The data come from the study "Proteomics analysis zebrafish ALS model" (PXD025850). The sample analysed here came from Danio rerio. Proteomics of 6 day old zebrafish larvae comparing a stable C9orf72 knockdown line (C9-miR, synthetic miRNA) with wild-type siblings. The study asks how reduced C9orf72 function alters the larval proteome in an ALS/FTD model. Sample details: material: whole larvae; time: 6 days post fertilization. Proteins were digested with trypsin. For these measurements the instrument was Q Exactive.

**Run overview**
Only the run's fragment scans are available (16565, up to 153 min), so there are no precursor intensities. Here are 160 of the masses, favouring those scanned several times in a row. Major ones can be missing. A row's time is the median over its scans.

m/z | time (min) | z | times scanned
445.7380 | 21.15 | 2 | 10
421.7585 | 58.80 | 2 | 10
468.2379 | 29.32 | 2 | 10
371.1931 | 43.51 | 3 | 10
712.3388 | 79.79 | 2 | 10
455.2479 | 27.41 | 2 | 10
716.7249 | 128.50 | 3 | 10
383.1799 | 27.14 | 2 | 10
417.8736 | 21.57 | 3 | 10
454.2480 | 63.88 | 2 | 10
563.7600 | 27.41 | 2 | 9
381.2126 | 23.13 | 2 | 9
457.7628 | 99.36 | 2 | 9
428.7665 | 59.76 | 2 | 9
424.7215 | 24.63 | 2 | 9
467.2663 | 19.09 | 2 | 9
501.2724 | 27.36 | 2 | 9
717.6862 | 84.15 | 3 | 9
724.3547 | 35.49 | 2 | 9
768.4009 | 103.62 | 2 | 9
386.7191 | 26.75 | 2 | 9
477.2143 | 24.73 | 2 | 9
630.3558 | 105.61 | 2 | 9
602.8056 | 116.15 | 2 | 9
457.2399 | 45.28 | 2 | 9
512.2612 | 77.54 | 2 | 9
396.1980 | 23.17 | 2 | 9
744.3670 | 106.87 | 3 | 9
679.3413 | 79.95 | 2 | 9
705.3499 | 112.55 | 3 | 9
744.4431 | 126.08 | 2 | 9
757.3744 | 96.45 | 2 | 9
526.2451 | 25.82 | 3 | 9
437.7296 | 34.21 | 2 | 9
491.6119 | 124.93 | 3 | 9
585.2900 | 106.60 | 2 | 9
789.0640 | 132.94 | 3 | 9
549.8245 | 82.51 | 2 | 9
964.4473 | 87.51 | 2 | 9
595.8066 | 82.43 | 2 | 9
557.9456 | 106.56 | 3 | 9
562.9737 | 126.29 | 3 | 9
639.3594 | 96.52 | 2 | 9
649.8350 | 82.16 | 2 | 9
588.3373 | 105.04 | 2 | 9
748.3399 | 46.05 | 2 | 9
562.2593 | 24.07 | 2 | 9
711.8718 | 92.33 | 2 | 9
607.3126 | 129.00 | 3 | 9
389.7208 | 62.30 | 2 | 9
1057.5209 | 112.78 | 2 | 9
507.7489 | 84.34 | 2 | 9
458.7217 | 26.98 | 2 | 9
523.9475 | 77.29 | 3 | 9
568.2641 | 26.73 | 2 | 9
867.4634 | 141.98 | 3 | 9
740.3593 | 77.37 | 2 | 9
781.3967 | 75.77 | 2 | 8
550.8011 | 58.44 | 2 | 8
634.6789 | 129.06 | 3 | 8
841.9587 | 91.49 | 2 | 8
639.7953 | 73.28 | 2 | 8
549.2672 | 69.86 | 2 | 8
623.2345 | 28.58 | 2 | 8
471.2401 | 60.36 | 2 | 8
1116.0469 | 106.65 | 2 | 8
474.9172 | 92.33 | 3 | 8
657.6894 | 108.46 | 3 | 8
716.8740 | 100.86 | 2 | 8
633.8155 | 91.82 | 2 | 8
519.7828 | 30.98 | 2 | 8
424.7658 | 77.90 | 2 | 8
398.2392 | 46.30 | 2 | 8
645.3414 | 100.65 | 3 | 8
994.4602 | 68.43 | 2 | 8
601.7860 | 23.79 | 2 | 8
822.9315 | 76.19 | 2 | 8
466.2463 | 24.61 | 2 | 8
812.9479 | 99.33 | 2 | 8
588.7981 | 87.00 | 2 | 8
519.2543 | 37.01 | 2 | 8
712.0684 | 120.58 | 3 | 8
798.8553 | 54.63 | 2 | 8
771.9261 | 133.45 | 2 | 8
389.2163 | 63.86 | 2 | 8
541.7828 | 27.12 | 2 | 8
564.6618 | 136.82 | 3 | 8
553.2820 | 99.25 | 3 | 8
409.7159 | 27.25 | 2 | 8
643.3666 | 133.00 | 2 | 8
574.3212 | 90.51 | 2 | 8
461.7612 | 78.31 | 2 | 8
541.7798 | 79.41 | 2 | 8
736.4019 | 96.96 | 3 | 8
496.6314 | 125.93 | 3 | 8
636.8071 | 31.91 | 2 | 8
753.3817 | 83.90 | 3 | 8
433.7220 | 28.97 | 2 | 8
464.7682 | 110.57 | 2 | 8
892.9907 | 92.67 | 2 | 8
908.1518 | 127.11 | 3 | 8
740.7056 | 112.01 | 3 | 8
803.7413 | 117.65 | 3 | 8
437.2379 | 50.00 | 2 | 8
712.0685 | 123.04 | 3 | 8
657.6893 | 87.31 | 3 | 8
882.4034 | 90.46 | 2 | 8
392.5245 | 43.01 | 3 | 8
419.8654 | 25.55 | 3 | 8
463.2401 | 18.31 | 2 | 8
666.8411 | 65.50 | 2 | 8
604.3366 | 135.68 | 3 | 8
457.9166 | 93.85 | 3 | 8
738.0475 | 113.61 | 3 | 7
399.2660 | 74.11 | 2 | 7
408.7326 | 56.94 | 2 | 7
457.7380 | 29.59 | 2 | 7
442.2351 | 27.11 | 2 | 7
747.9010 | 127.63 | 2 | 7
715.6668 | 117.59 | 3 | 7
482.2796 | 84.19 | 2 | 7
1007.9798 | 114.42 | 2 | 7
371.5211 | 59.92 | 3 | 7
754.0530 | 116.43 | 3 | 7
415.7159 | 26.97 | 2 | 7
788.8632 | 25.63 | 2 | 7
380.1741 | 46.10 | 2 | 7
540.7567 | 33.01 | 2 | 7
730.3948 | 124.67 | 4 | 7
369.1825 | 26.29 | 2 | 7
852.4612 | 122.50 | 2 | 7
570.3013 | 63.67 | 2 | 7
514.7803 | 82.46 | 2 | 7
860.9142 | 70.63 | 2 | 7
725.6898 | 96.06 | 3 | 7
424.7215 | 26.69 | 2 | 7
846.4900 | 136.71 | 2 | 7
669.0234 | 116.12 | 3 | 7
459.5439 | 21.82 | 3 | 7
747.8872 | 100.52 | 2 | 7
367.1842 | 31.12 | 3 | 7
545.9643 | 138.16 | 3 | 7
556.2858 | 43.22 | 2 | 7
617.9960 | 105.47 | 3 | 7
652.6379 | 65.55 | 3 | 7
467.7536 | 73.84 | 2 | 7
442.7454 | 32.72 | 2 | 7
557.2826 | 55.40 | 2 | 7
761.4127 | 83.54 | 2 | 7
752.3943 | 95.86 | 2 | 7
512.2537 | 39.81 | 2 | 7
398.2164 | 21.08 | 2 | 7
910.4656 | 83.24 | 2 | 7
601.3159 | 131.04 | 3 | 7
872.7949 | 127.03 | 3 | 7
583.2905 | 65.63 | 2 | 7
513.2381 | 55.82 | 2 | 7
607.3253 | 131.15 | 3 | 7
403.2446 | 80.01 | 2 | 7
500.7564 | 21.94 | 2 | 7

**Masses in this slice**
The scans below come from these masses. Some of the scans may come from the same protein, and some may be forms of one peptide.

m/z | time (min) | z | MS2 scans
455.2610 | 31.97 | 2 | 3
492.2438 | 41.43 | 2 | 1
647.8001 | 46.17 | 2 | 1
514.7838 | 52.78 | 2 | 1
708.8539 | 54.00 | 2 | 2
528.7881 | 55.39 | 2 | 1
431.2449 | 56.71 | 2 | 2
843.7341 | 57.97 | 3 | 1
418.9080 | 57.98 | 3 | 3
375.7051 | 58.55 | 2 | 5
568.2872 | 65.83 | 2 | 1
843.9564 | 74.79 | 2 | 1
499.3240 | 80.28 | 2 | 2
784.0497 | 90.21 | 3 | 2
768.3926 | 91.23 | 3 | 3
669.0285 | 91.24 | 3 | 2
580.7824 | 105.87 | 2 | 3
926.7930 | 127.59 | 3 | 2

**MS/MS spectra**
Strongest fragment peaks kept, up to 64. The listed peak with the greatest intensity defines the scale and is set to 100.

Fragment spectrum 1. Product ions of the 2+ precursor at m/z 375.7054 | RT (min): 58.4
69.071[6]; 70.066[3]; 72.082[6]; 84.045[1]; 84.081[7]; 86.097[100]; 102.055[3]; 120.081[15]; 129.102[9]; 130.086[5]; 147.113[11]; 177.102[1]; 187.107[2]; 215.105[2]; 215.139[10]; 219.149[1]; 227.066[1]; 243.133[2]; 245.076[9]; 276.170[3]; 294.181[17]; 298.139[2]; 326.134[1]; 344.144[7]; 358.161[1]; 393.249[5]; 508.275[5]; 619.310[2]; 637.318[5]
Labelled peaks: nothing assigned
Best hit: no reliable match

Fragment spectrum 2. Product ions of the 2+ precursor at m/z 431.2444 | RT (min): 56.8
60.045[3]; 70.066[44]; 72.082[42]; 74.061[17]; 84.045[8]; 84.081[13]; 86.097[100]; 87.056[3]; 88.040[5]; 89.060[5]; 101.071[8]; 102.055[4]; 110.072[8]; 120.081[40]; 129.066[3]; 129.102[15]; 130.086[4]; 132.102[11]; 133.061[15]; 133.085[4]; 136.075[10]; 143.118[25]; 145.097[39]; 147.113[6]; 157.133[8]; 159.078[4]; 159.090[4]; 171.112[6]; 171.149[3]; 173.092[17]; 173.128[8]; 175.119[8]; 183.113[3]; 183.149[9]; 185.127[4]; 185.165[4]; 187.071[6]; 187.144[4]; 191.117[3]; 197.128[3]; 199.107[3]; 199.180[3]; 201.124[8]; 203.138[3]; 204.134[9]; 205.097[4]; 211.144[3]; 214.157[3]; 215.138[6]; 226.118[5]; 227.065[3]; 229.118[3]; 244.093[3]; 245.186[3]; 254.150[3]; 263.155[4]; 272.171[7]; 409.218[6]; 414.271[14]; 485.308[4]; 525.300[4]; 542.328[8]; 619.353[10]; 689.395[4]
Labelled peaks:
147.11,y1
204.13,y2
414.27,y4
485.31,y5
542.33,y6
689.40,y7
173.09,b2
129.10,y1-H2O
130.09,y1-NH3
525.30,y6-NH3
263.16,y6-NH3++
74.06,a1
145.10,a2
101.07,internal GA-CO
129.07,internal GA
143.12,internal IG-CO
171.11,internal IG
183.15,internal PI-CO
205.10,internal FG
211.14,internal PI
226.12,internal GAP
70.07,imm P
84.08,imm K-NH3
86.10,imm L/I
120.08,imm F
Best hit: TAFGAPIGK - 99%
Source protein: Short-chain specific acyl-CoA dehydrogenase, mitochondrial (acads, Q6AXI7)

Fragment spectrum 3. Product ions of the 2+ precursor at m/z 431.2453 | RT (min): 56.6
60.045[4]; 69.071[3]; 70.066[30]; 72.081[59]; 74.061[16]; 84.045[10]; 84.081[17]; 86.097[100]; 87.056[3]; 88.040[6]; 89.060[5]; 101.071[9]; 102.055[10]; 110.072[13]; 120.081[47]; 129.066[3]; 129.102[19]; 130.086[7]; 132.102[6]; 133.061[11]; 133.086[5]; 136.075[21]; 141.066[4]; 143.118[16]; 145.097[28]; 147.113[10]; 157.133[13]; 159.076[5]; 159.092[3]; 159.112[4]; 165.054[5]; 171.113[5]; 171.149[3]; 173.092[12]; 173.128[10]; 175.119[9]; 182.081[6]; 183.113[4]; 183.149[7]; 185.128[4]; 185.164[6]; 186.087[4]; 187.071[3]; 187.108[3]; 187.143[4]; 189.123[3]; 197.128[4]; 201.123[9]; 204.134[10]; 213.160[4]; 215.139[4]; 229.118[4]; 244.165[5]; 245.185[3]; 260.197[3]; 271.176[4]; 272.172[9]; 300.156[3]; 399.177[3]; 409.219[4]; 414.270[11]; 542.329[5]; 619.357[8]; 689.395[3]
Same precursor as scan 2 and at about the same time. The peaks in common include scan 2's b2, y1, y2, y4, y6 and y7.
Labelled peaks:
147.11,y1
204.13,y2
414.27,y4
542.33,y6
689.40,y7
173.09,b2
129.10,y1-H2O
130.09,y1-NH3
187.11,y2-NH3
74.06,a1
145.10,a2
101.07,internal GA-CO
129.07,internal GA
143.12,internal IG-CO
171.11,internal IG
70.07,imm P
84.08,imm K-NH3
86.10,imm L/I
120.08,imm F
Best hit: TAFGAPIGK - 98%
Source protein: Short-chain specific acyl-CoA dehydrogenase, mitochondrial (acads, Q6AXI7)

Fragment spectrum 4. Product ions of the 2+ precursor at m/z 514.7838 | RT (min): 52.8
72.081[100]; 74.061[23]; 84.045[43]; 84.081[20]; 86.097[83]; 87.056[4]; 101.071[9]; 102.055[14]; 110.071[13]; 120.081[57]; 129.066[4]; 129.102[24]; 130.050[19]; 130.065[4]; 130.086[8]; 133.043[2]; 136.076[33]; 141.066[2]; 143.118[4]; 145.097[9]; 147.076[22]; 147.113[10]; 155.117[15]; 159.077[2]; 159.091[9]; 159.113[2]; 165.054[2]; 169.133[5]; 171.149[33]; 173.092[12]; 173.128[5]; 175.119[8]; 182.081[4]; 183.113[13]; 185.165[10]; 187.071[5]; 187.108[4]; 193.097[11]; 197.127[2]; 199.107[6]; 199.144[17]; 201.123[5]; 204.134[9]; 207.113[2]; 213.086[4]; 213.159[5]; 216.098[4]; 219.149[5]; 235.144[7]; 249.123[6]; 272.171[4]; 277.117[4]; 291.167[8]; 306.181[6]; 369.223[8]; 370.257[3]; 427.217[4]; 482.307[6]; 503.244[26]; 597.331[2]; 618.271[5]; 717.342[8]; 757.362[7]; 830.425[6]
Labelled peaks:
147.11,y1
204.13,y2
291.17,y3
503.24,y5
618.27,y6
717.34,y7
830.43,y8
199.14,b2
129.10,y1-H2O
130.09,y1-NH3
187.11,y2-NH3
171.15,a2
72.08,imm V
84.08,imm K-NH3
86.10,imm L/I
Best hit: VVIVDPDSGK - 99%
Source protein: Plectin isoform X1 (plecb, A0A8M9PDC8)

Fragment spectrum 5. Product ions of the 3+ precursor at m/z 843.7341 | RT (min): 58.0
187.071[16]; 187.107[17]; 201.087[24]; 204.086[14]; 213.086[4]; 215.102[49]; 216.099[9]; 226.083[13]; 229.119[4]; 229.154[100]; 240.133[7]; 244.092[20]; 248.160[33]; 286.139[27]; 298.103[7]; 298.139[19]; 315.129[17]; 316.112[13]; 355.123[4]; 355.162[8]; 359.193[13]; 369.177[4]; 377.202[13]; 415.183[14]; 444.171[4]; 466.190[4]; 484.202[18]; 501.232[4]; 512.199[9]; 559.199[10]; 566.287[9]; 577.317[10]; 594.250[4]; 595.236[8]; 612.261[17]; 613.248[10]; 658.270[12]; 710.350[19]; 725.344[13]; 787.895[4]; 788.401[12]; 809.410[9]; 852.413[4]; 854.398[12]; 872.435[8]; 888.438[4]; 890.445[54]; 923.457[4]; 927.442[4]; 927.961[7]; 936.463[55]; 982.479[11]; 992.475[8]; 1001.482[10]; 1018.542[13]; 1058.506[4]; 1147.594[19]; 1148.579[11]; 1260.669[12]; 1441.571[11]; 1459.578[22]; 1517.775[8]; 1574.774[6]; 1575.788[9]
Labelled peaks:
248.16,y2
377.20,y3
577.32,y5
890.45,y8
1018.54,y9
1147.59,y10
1260.67,y11
1517.78,y13
1574.77,y14
787.90,y14++
852.41,y15++
936.46,y17++
215.10,b2
286.14,b3
415.18,b4
658.27,b6
359.19,y3-H2O
872.44,y8-H2O
927.96,y17-NH3++
992.48,y18-NH3++
512.20,b5-NH3
187.11,a2
187.07,internal DA
201.09,internal AE
216.10,internal EN-CO
226.08,internal EN-H2O
229.12,internal VE
244.09,internal EN
298.10,internal DAE-H2O
298.14,internal EPA
315.13,internal AEN
316.11,internal DAE
355.16,internal PAEG
444.17,internal AENE
484.20,internal PAEGE
612.26,internal PAEGEQ
1575.79,y14 isotope
Best hit: VDAENEPAEGEQIEKPSETVETK - 99%
Source protein: A kinase (PRKA) anchor protein 12b (akap12b, A0A0R4IC31)

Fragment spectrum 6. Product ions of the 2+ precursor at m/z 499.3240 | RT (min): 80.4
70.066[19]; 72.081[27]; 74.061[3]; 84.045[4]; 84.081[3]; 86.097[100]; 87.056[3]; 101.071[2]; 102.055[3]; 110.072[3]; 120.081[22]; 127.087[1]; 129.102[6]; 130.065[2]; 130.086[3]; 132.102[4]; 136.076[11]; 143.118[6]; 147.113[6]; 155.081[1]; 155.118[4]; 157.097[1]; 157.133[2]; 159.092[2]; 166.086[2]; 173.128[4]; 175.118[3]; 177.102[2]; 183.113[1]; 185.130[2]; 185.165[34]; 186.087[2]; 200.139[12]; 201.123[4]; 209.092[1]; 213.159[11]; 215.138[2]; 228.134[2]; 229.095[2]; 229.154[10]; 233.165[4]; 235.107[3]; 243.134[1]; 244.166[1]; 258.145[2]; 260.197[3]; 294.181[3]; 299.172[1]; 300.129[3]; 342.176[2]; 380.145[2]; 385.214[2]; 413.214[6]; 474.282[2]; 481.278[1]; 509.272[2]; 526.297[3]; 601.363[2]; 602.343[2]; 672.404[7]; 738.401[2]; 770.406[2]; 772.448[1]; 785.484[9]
Labelled peaks:
147.11,y1
260.20,y2
244.17,y4++
601.36,y5
672.40,y6
785.48,y7
213.16,b2
129.10,y1-H2O
130.09,y1-NH3
185.17,a2
157.13,internal IA-CO
185.13,internal IA
186.09,internal AN
200.14,internal NI-CO
228.13,internal NI
229.10,internal NN
299.17,internal IAN
300.13,internal ANN
342.18,internal NNI
413.21,internal IANN
72.08,imm V
84.08,imm K-NH3
86.10,imm L/I
87.06,imm N
Best hit: LVIANNILK - 99%
Source protein: Short-chain specific acyl-CoA dehydrogenase, mitochondrial (acads, Q6AXI7)

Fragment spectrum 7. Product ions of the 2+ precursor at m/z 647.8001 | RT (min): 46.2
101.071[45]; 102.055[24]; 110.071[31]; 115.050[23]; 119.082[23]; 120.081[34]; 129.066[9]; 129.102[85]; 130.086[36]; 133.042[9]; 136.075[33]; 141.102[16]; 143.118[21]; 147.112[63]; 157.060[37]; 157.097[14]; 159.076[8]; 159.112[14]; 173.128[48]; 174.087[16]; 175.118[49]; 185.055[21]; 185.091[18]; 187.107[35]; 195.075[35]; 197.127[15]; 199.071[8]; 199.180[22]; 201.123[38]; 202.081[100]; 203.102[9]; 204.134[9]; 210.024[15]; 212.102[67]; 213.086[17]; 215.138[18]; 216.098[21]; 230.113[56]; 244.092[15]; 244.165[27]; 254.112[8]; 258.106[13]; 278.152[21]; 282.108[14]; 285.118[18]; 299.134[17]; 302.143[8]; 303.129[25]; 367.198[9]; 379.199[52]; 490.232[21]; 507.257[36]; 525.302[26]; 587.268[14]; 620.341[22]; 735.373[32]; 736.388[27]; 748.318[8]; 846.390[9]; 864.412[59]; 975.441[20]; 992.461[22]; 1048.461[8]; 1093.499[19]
Labelled peaks:
147.11,y1
278.15,y2
379.20,y3
507.26,y4
620.34,y5
735.37,y6
864.41,y7
992.46,y8
202.08,b2
303.13,b3
129.10,y1-H2O
130.09,y1-NH3
490.23,y4-NH3
975.44,y8-NH3
185.06,b2-NH3
285.12,b3-H2O
174.09,a2
101.07,imm Q
102.06,imm E
Best hit: SNTQEDIQTMK - 99%
Source protein: chymotrypsin (ctrb.3, Q561U4)

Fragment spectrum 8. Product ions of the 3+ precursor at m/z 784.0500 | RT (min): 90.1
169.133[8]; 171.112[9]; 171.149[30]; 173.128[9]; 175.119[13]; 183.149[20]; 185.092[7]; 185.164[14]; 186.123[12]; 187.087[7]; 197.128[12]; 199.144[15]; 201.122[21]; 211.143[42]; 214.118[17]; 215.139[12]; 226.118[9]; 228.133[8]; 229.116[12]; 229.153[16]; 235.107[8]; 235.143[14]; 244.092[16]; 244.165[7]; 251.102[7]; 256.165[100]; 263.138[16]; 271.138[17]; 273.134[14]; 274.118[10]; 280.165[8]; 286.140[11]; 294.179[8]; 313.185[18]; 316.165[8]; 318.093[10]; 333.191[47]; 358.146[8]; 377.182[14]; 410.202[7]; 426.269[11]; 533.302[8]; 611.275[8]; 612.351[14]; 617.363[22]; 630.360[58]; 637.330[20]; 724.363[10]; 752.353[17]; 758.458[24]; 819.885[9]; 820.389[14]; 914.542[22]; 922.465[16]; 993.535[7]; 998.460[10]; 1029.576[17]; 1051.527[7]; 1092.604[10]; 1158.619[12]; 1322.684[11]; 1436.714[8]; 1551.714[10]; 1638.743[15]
Labelled peaks:
333.19,y2
533.30,y4
630.36,y5
758.46,y6
914.54,y8
1029.58,y9
1158.62,y10
1436.71,y12
1551.71,y13
1638.74,y14
819.89,y14++
998.46,y17++
256.17,b3
316.17,y2-NH3
612.35,y5-H2O
271.14,internal VGN
318.09,internal SDD
426.27,internal VKPT
820.39,y14++ isotope
Best hit: GVVVGNWSDDYEDGVKPTVWK - 99%
Source protein: Protein-glutamine gamma-glutamyltransferase 2 (tgm2a, Q66L63)

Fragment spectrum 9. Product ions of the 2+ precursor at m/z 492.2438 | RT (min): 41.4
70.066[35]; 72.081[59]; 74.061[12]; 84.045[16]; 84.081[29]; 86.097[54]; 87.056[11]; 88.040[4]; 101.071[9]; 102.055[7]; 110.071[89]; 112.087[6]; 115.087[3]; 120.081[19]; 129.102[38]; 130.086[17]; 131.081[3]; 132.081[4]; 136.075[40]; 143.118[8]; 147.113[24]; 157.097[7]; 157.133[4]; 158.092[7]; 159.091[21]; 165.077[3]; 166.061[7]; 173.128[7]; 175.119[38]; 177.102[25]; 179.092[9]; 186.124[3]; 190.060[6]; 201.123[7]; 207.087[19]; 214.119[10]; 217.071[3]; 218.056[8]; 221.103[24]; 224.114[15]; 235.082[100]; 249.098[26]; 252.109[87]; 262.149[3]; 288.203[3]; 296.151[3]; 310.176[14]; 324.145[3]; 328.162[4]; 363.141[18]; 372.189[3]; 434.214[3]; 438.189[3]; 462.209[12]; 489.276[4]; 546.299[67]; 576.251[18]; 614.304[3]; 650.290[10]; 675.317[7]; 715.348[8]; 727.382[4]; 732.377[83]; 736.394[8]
Labelled peaks:
175.12,y1
288.20,y2
489.28,y4
546.30,y5
732.38,y6
252.11,b2
438.19,b3
158.09,y1-NH3
715.35,y6-NH3
235.08,b2-NH3
87.06,a1
224.11,a2
296.15,internal HW-CO
324.15,internal HW
372.19,internal GSNI
86.10,imm L/I
110.07,imm H
112.09,imm R-NH3
159.09,imm W
Best hit: NHWGSNIR - 99%
Source protein: chymotrypsin (ctrb.3, Q561U4)

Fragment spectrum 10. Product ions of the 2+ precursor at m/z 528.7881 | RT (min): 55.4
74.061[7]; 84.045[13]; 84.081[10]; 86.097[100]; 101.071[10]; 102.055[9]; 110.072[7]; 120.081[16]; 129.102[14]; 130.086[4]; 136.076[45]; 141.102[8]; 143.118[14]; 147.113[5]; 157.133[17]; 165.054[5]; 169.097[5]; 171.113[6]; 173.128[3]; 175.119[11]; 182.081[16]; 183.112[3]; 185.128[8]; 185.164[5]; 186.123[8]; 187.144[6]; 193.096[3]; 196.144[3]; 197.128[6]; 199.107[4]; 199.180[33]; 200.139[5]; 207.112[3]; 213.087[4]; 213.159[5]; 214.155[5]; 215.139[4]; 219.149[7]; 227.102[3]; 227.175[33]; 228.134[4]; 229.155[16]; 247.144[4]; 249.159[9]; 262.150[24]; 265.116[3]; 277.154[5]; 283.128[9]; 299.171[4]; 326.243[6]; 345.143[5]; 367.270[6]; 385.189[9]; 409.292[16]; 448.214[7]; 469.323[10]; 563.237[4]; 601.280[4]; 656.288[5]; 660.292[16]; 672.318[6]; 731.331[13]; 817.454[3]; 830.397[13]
Labelled peaks:
175.12,y1
262.15,y2
448.21,y4
563.24,y5
660.29,y6
731.33,y7
830.40,y8
227.18,b2
326.24,b3
199.18,a2
86.10,imm L/I
Best hit: LLVAPDADSR - 99%
Source protein: Zinc transporter 7 (slc30a7, A5PMX1)

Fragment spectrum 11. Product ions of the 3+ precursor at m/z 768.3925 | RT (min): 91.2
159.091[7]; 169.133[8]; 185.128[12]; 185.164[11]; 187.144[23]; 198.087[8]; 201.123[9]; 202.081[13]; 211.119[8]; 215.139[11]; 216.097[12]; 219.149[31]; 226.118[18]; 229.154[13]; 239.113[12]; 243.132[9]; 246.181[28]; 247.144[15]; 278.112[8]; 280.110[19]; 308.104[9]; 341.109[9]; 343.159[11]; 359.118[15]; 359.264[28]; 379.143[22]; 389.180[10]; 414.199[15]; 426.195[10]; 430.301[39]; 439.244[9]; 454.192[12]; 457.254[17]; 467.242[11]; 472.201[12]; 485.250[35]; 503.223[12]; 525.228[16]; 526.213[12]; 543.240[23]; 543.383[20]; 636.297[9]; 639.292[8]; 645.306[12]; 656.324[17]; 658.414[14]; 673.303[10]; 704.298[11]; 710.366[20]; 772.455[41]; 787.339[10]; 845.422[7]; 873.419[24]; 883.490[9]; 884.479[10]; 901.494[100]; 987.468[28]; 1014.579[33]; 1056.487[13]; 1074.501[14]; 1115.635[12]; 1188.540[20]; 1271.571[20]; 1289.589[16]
Labelled peaks:
246.18,y2
359.26,y3
430.30,y4
543.38,y5
658.41,y6
772.46,y7
901.49,y8
1014.58,y9
1115.64,y10
247.14,b2
485.25,b4
243.13,b4++
710.37,b6
873.42,b7
987.47,b8
1074.50,b9
1188.54,b10
1289.59,b11
645.31,b11++
229.15,y2-NH3
883.49,y8-H2O
884.48,y8-NH3
467.24,b4-H2O
1056.49,b9-H2O
1271.57,b11-H2O
636.30,b11-H2O++
219.15,a2
457.25,a4
185.13,internal IA
187.14,internal TI-CO
198.09,internal NT-H2O
202.08,internal NS
211.12,internal TH-CO
215.14,internal TI
216.10,internal NT
226.12,internal PQ
239.11,internal TH
278.11,internal YN
341.11,internal END-H2O
343.16,internal NDI
359.12,internal END
389.18,internal PQY
414.20,internal NDIA
472.20,internal IEND
503.22,internal PQYN
704.30,internal PQYNSN
Best hit: VFTHPQYNSNTIENDIALVK - 99%
Source protein: chymotrypsin (ctrb.3, Q561U4)

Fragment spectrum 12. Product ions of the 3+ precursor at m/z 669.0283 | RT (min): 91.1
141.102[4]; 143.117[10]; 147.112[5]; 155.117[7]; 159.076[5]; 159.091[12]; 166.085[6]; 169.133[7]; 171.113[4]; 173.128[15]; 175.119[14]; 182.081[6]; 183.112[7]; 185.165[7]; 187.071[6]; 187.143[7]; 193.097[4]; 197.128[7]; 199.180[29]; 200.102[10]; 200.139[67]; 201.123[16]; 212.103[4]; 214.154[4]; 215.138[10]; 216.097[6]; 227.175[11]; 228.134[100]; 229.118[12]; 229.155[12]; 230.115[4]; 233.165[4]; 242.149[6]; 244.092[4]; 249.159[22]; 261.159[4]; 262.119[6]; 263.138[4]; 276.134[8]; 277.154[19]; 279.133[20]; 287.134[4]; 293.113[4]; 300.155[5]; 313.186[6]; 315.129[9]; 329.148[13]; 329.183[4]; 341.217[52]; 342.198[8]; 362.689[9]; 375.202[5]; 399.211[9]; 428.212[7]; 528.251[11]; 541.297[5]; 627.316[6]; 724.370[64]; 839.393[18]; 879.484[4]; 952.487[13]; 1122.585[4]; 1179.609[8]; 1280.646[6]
Labelled peaks:
175.12,y1
399.21,y3
528.25,y4
627.32,y5
724.37,y6
362.69,y6++
839.39,y7
952.49,y8
1122.59,y10
1179.61,y11
1280.65,y12
227.18,b2
342.20,b3
541.30,b5
199.18,a2
212.10,internal ATG-H2O
216.10,internal TGG
228.13,internal GGI
230.12,internal ATG
287.13,internal ATGG
300.16,internal LDA
313.19,internal AQL
315.13,internal DAQ
329.18,internal TGGI
341.22,internal GGII
428.21,internal LDAQ
Best hit: LLDAQLATGGIIDPVESHR - 99%
Source protein: Plectin isoform X1 (plecb, A0A8M9PDC8)

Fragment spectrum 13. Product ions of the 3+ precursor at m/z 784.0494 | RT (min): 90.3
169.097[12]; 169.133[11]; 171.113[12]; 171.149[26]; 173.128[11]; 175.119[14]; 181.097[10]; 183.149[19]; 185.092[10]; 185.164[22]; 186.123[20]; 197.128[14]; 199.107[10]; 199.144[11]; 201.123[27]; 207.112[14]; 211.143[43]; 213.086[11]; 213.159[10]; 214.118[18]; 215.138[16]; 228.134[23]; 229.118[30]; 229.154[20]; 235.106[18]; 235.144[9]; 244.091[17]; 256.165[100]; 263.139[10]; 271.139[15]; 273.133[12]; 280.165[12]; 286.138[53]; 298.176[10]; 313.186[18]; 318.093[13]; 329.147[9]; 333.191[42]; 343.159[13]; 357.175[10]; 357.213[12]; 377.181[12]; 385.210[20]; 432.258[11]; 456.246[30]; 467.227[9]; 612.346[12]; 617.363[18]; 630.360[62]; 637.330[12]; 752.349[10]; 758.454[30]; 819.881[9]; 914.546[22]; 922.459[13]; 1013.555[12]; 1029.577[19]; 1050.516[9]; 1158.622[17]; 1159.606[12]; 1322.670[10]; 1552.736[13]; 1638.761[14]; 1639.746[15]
Same precursor as scan 8 and at about the same time. Recurring here: that scan's y2, y5, y6, y8, y9, y10, y14 and y14++.
Labelled peaks:
333.19,y2
432.26,y3
630.36,y5
758.45,y6
914.55,y8
1029.58,y9
1158.62,y10
1638.76,y14
819.88,y14++
256.17,b3
612.35,y5-H2O
271.14,internal VGN
280.17,internal PTV-H2O
298.18,internal PTV
318.09,internal SDD
Best hit: GVVVGNWSDDYEDGVKPTVWK - 90%
Source protein: Protein-glutamine gamma-glutamyltransferase 2 (tgm2a, Q66L63)

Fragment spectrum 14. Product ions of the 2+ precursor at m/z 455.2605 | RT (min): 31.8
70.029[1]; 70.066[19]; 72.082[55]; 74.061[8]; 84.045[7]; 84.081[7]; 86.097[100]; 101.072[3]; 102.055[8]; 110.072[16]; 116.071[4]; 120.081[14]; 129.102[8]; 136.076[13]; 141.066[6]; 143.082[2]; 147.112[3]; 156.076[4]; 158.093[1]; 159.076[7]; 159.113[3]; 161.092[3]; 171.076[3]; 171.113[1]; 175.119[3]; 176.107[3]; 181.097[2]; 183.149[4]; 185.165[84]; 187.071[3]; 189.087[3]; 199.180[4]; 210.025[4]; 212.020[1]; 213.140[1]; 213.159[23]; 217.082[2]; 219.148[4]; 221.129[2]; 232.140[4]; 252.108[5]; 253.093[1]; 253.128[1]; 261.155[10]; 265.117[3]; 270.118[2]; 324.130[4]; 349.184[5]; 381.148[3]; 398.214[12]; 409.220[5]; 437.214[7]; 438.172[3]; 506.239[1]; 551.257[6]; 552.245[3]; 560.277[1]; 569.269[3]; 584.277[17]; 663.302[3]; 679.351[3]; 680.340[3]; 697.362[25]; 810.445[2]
Labelled peaks:
147.11,y1
261.16,y2
398.21,y3
584.28,y5
697.36,y6
349.18,y6++
810.45,y7
213.16,b2
129.10,y1-H2O
679.35,y6-H2O
680.34,y6-NH3
185.17,a2
159.08,internal GE-CO
171.11,internal LG
187.07,internal GE
252.11,internal HN
324.13,internal GEH
381.15,internal EHN
437.21,internal LGEH
438.17,internal GEHN
72.08,imm V
84.05,imm E-H2O
84.08,imm K-NH3
86.10,imm L/I
102.06,imm E
110.07,imm H
Best hit: VILGEHNK - 99%
Source protein: chymotrypsin (ctrb.3, Q561U4)

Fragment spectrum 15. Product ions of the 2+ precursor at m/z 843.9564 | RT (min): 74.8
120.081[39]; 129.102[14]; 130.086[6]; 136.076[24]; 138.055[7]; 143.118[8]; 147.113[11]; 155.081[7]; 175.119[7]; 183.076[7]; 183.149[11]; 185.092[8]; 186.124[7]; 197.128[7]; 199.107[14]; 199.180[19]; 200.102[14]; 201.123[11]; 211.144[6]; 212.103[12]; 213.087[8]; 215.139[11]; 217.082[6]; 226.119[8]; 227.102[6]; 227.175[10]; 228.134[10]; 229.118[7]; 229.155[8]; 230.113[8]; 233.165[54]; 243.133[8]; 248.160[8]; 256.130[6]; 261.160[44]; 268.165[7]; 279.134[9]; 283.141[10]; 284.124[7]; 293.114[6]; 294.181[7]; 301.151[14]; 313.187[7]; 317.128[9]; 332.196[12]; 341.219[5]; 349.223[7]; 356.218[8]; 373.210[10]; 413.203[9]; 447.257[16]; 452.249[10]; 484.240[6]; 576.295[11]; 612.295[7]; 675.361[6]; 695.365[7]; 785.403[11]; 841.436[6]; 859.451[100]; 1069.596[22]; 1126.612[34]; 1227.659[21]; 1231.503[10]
Labelled peaks:
147.11,y1
248.16,y2
447.26,y4
576.30,y5
675.36,y6
859.45,y8
1069.60,y10
1126.61,y11
1227.66,y12
261.16,b2
332.20,b3
129.10,y1-H2O
130.09,y1-NH3
841.44,y8-H2O
233.17,a2
155.08,internal GP
183.15,internal PI-CO
185.09,internal PS
200.10,internal AQ
201.12,internal VE-CO
211.14,internal PI
212.10,internal QT-H2O
229.12,internal VE
230.11,internal QT
256.13,internal TGP
268.17,internal GPI
283.14,internal AQT-H2O
301.15,internal AQT
313.19,internal IAQ
413.20,internal PSVE
484.24,internal PSVEA
612.30,internal PSVEAQ
120.08,imm F
Best hit: FIAQTGPIPSVEAQTK - 99%
Source protein: Protein-glutamine gamma-glutamyltransferase 2 (tgm2a, Q66L63)

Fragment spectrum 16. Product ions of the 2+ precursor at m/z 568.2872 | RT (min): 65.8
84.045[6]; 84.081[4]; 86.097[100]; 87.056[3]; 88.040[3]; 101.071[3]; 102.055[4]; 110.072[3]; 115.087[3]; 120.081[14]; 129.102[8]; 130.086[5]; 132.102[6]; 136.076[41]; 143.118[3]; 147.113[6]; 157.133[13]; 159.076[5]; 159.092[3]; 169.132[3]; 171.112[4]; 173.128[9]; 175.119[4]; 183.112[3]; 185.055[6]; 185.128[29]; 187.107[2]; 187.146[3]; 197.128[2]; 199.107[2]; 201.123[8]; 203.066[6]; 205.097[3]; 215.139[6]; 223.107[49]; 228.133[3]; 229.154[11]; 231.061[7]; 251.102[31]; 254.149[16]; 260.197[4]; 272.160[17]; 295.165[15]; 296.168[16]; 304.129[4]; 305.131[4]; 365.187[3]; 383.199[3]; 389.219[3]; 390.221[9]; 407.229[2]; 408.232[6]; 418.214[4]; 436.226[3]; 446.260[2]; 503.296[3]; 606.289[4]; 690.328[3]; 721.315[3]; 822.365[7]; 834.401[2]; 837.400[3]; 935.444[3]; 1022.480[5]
Labelled peaks:
147.11,y1
260.20,y2
446.26,y4
606.29,y5
721.32,y6
822.37,y7
935.44,y8
1022.48,y9
201.12,b2
129.10,y1-H2O
130.09,y1-NH3
183.11,b2-H2O
173.13,a2
84.05,imm E-H2O
84.08,imm K-NH3
86.10,imm L/I
88.04,imm D
102.06,imm E
Best hit: ISITDC[Carbamidomethyl]GELK - 99%
Source protein: Peptidyl-prolyl cis-trans isomerase (ppifb, Q3B738)

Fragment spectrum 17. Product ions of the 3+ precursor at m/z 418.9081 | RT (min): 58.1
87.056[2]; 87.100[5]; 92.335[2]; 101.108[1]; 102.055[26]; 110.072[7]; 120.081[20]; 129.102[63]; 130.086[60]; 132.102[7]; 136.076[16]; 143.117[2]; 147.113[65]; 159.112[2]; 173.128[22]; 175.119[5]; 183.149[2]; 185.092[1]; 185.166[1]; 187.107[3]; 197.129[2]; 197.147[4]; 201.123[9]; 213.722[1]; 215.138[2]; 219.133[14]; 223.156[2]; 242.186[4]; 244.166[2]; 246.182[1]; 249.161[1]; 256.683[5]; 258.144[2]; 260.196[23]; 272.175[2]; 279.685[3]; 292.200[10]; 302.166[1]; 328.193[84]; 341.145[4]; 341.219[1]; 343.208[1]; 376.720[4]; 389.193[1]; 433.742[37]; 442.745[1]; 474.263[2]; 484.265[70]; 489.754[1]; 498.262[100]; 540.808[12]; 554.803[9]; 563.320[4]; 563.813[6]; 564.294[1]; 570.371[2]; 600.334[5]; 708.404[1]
Labelled peaks: nothing assigned
Best hit: no confident match

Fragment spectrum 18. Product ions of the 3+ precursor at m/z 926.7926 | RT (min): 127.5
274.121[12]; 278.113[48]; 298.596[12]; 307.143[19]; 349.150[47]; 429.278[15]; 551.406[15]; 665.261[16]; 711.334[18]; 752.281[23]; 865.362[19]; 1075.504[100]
Labelled peaks:
307.14,y2
665.26,y5
752.28,y6
865.36,y7
1075.50,y9
278.11,b2
349.15,b3
Best hit: YNALFTPDELQQVALPLLSNEDC[Carbamidomethyl]K - 90%
Source protein: chymotrypsin (ctrb.3, Q561U4)

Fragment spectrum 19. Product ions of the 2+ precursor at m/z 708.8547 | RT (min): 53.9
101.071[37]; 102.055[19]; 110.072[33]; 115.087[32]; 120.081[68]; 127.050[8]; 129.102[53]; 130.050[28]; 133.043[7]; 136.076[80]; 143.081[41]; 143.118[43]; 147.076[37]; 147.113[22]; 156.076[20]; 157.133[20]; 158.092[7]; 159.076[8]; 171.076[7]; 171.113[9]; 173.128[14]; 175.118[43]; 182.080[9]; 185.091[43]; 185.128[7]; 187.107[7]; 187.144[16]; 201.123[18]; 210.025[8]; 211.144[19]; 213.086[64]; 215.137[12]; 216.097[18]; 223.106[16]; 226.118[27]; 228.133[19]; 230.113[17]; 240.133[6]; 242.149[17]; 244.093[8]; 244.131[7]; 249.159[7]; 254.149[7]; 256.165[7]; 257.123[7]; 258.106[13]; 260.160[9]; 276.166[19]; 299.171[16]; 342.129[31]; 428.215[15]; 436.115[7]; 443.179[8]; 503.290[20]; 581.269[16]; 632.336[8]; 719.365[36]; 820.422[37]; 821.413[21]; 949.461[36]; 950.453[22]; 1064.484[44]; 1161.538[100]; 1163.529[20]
Labelled peaks:
175.12,y1
276.17,y2
503.29,y4
632.34,y5
719.37,y6
820.42,y7
949.46,y8
1064.48,y9
1161.54,y10
581.27,y10++
143.08,b2
256.17,b3
158.09,y1-NH3
115.09,a2
342.13,internal PDE
443.18,internal PDET
101.07,imm Q
102.06,imm E
Best hit: AALPDETSEQVTR - 99%
Source protein: GA-binding protein alpha chain (gabpa, Q9I9E8)

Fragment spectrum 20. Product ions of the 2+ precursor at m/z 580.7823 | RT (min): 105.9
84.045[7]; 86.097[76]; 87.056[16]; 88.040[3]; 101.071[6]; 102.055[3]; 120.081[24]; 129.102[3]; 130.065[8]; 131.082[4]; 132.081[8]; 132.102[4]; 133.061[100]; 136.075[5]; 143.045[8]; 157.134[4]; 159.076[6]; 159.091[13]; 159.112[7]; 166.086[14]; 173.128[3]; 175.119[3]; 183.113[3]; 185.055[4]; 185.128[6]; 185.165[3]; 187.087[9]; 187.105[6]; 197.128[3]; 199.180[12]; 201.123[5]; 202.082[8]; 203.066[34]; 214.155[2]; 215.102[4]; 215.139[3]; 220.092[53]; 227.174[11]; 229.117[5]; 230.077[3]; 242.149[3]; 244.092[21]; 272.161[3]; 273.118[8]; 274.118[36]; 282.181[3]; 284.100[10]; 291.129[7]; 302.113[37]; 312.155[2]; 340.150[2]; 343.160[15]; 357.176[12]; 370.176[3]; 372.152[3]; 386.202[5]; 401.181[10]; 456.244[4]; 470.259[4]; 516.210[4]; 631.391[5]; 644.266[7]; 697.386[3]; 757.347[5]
Labelled peaks:
133.06,y1
220.09,y2
291.13,y3
302.11,b2
401.18,b3
516.21,b4
644.27,b5
757.35,b6
202.08,y2-H2O
203.07,y2-NH3
273.12,y3-H2O
386.20,y4-H2O
284.10,b2-H2O
88.04,a1
274.12,a2
131.08,internal AS-CO
157.13,internal LA-CO
159.08,internal AS
185.13,internal LA
187.11,internal VD-CO
199.18,internal IL-CO
214.16,internal QI-CO
215.10,internal VD
227.17,internal IL
242.15,internal QI
244.09,internal DQ
272.16,internal LAS
343.16,internal VDQ
357.18,internal DQI
456.24,internal VDQI
470.26,internal DQIL
84.05,imm Q-NH3
86.10,imm L/I
87.06,imm N
101.07,imm Q
159.09,imm W
Best hit: DWVDQILASN - 99%
Source protein: chymotrypsin (ctrb.3, Q561U4)

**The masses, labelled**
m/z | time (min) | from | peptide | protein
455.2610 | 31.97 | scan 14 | VILGEHNK | ctrb.3
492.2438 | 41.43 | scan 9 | NHWGSNIR | ctrb.3
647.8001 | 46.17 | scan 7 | SNTQEDIQTMK | ctrb.3
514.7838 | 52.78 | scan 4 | VVIVDPDSGK | plecb
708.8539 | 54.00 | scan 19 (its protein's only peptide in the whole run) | AALPDETSEQVTR | gabpa (rests on one peptide)
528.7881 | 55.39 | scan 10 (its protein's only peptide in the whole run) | LLVAPDADSR | slc30a7 (rests on one peptide)
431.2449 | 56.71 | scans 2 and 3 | TAFGAPIGK | acads
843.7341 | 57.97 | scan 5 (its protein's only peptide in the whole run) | VDAENEPAEGEQIEKPSETVETK | akap12b (rests on one peptide)
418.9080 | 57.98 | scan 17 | unassigned | -
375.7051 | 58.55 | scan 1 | unassigned | -
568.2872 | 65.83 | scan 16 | ISITDC[Carbamidomethyl]GELK | ppifb
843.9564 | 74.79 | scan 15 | FIAQTGPIPSVEAQTK | tgm2a
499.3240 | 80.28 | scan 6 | LVIANNILK | acads
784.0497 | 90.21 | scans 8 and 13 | GVVVGNWSDDYEDGVKPTVWK | tgm2a
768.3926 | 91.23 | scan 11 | VFTHPQYNSNTIENDIALVK | ctrb.3
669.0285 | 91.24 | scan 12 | LLDAQLATGGIIDPVESHR | plecb
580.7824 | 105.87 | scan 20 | DWVDQILASN | ctrb.3
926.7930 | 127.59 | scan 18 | YNALFTPDELQQVALPLLSNEDC[Carbamidomethyl]K | ctrb.3

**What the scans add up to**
- Scans 2, 3 and 6: 2 peptides of Short-chain specific acyl-CoA dehydrogenase, mitochondrial (acads, Q6AXI7). These scans cover residues 291-299 and 393-401 of its 405 residues.
- Scans 4 and 12: 2 peptides of Plectin isoform X1 (plecb, A0A8M9PDC8). These scans cover residues 4521-4539 and 5517-5526 of its 5908 residues.
- Scans 7, 9, 11, 14, 18 and 20: 6 peptides of chymotrypsin (ctrb.3, Q561U4). These scans cover residues 84-91, 94-104, 108-127, 166-197 and 256-265 of its 265 residues.
- Scans 8, 13 and 15: 2 peptides of Protein-glutamine gamma-glutamyltransferase 2 (tgm2a, Q66L63). These scans cover residues 59-74 and 229-249 of its 679 residues.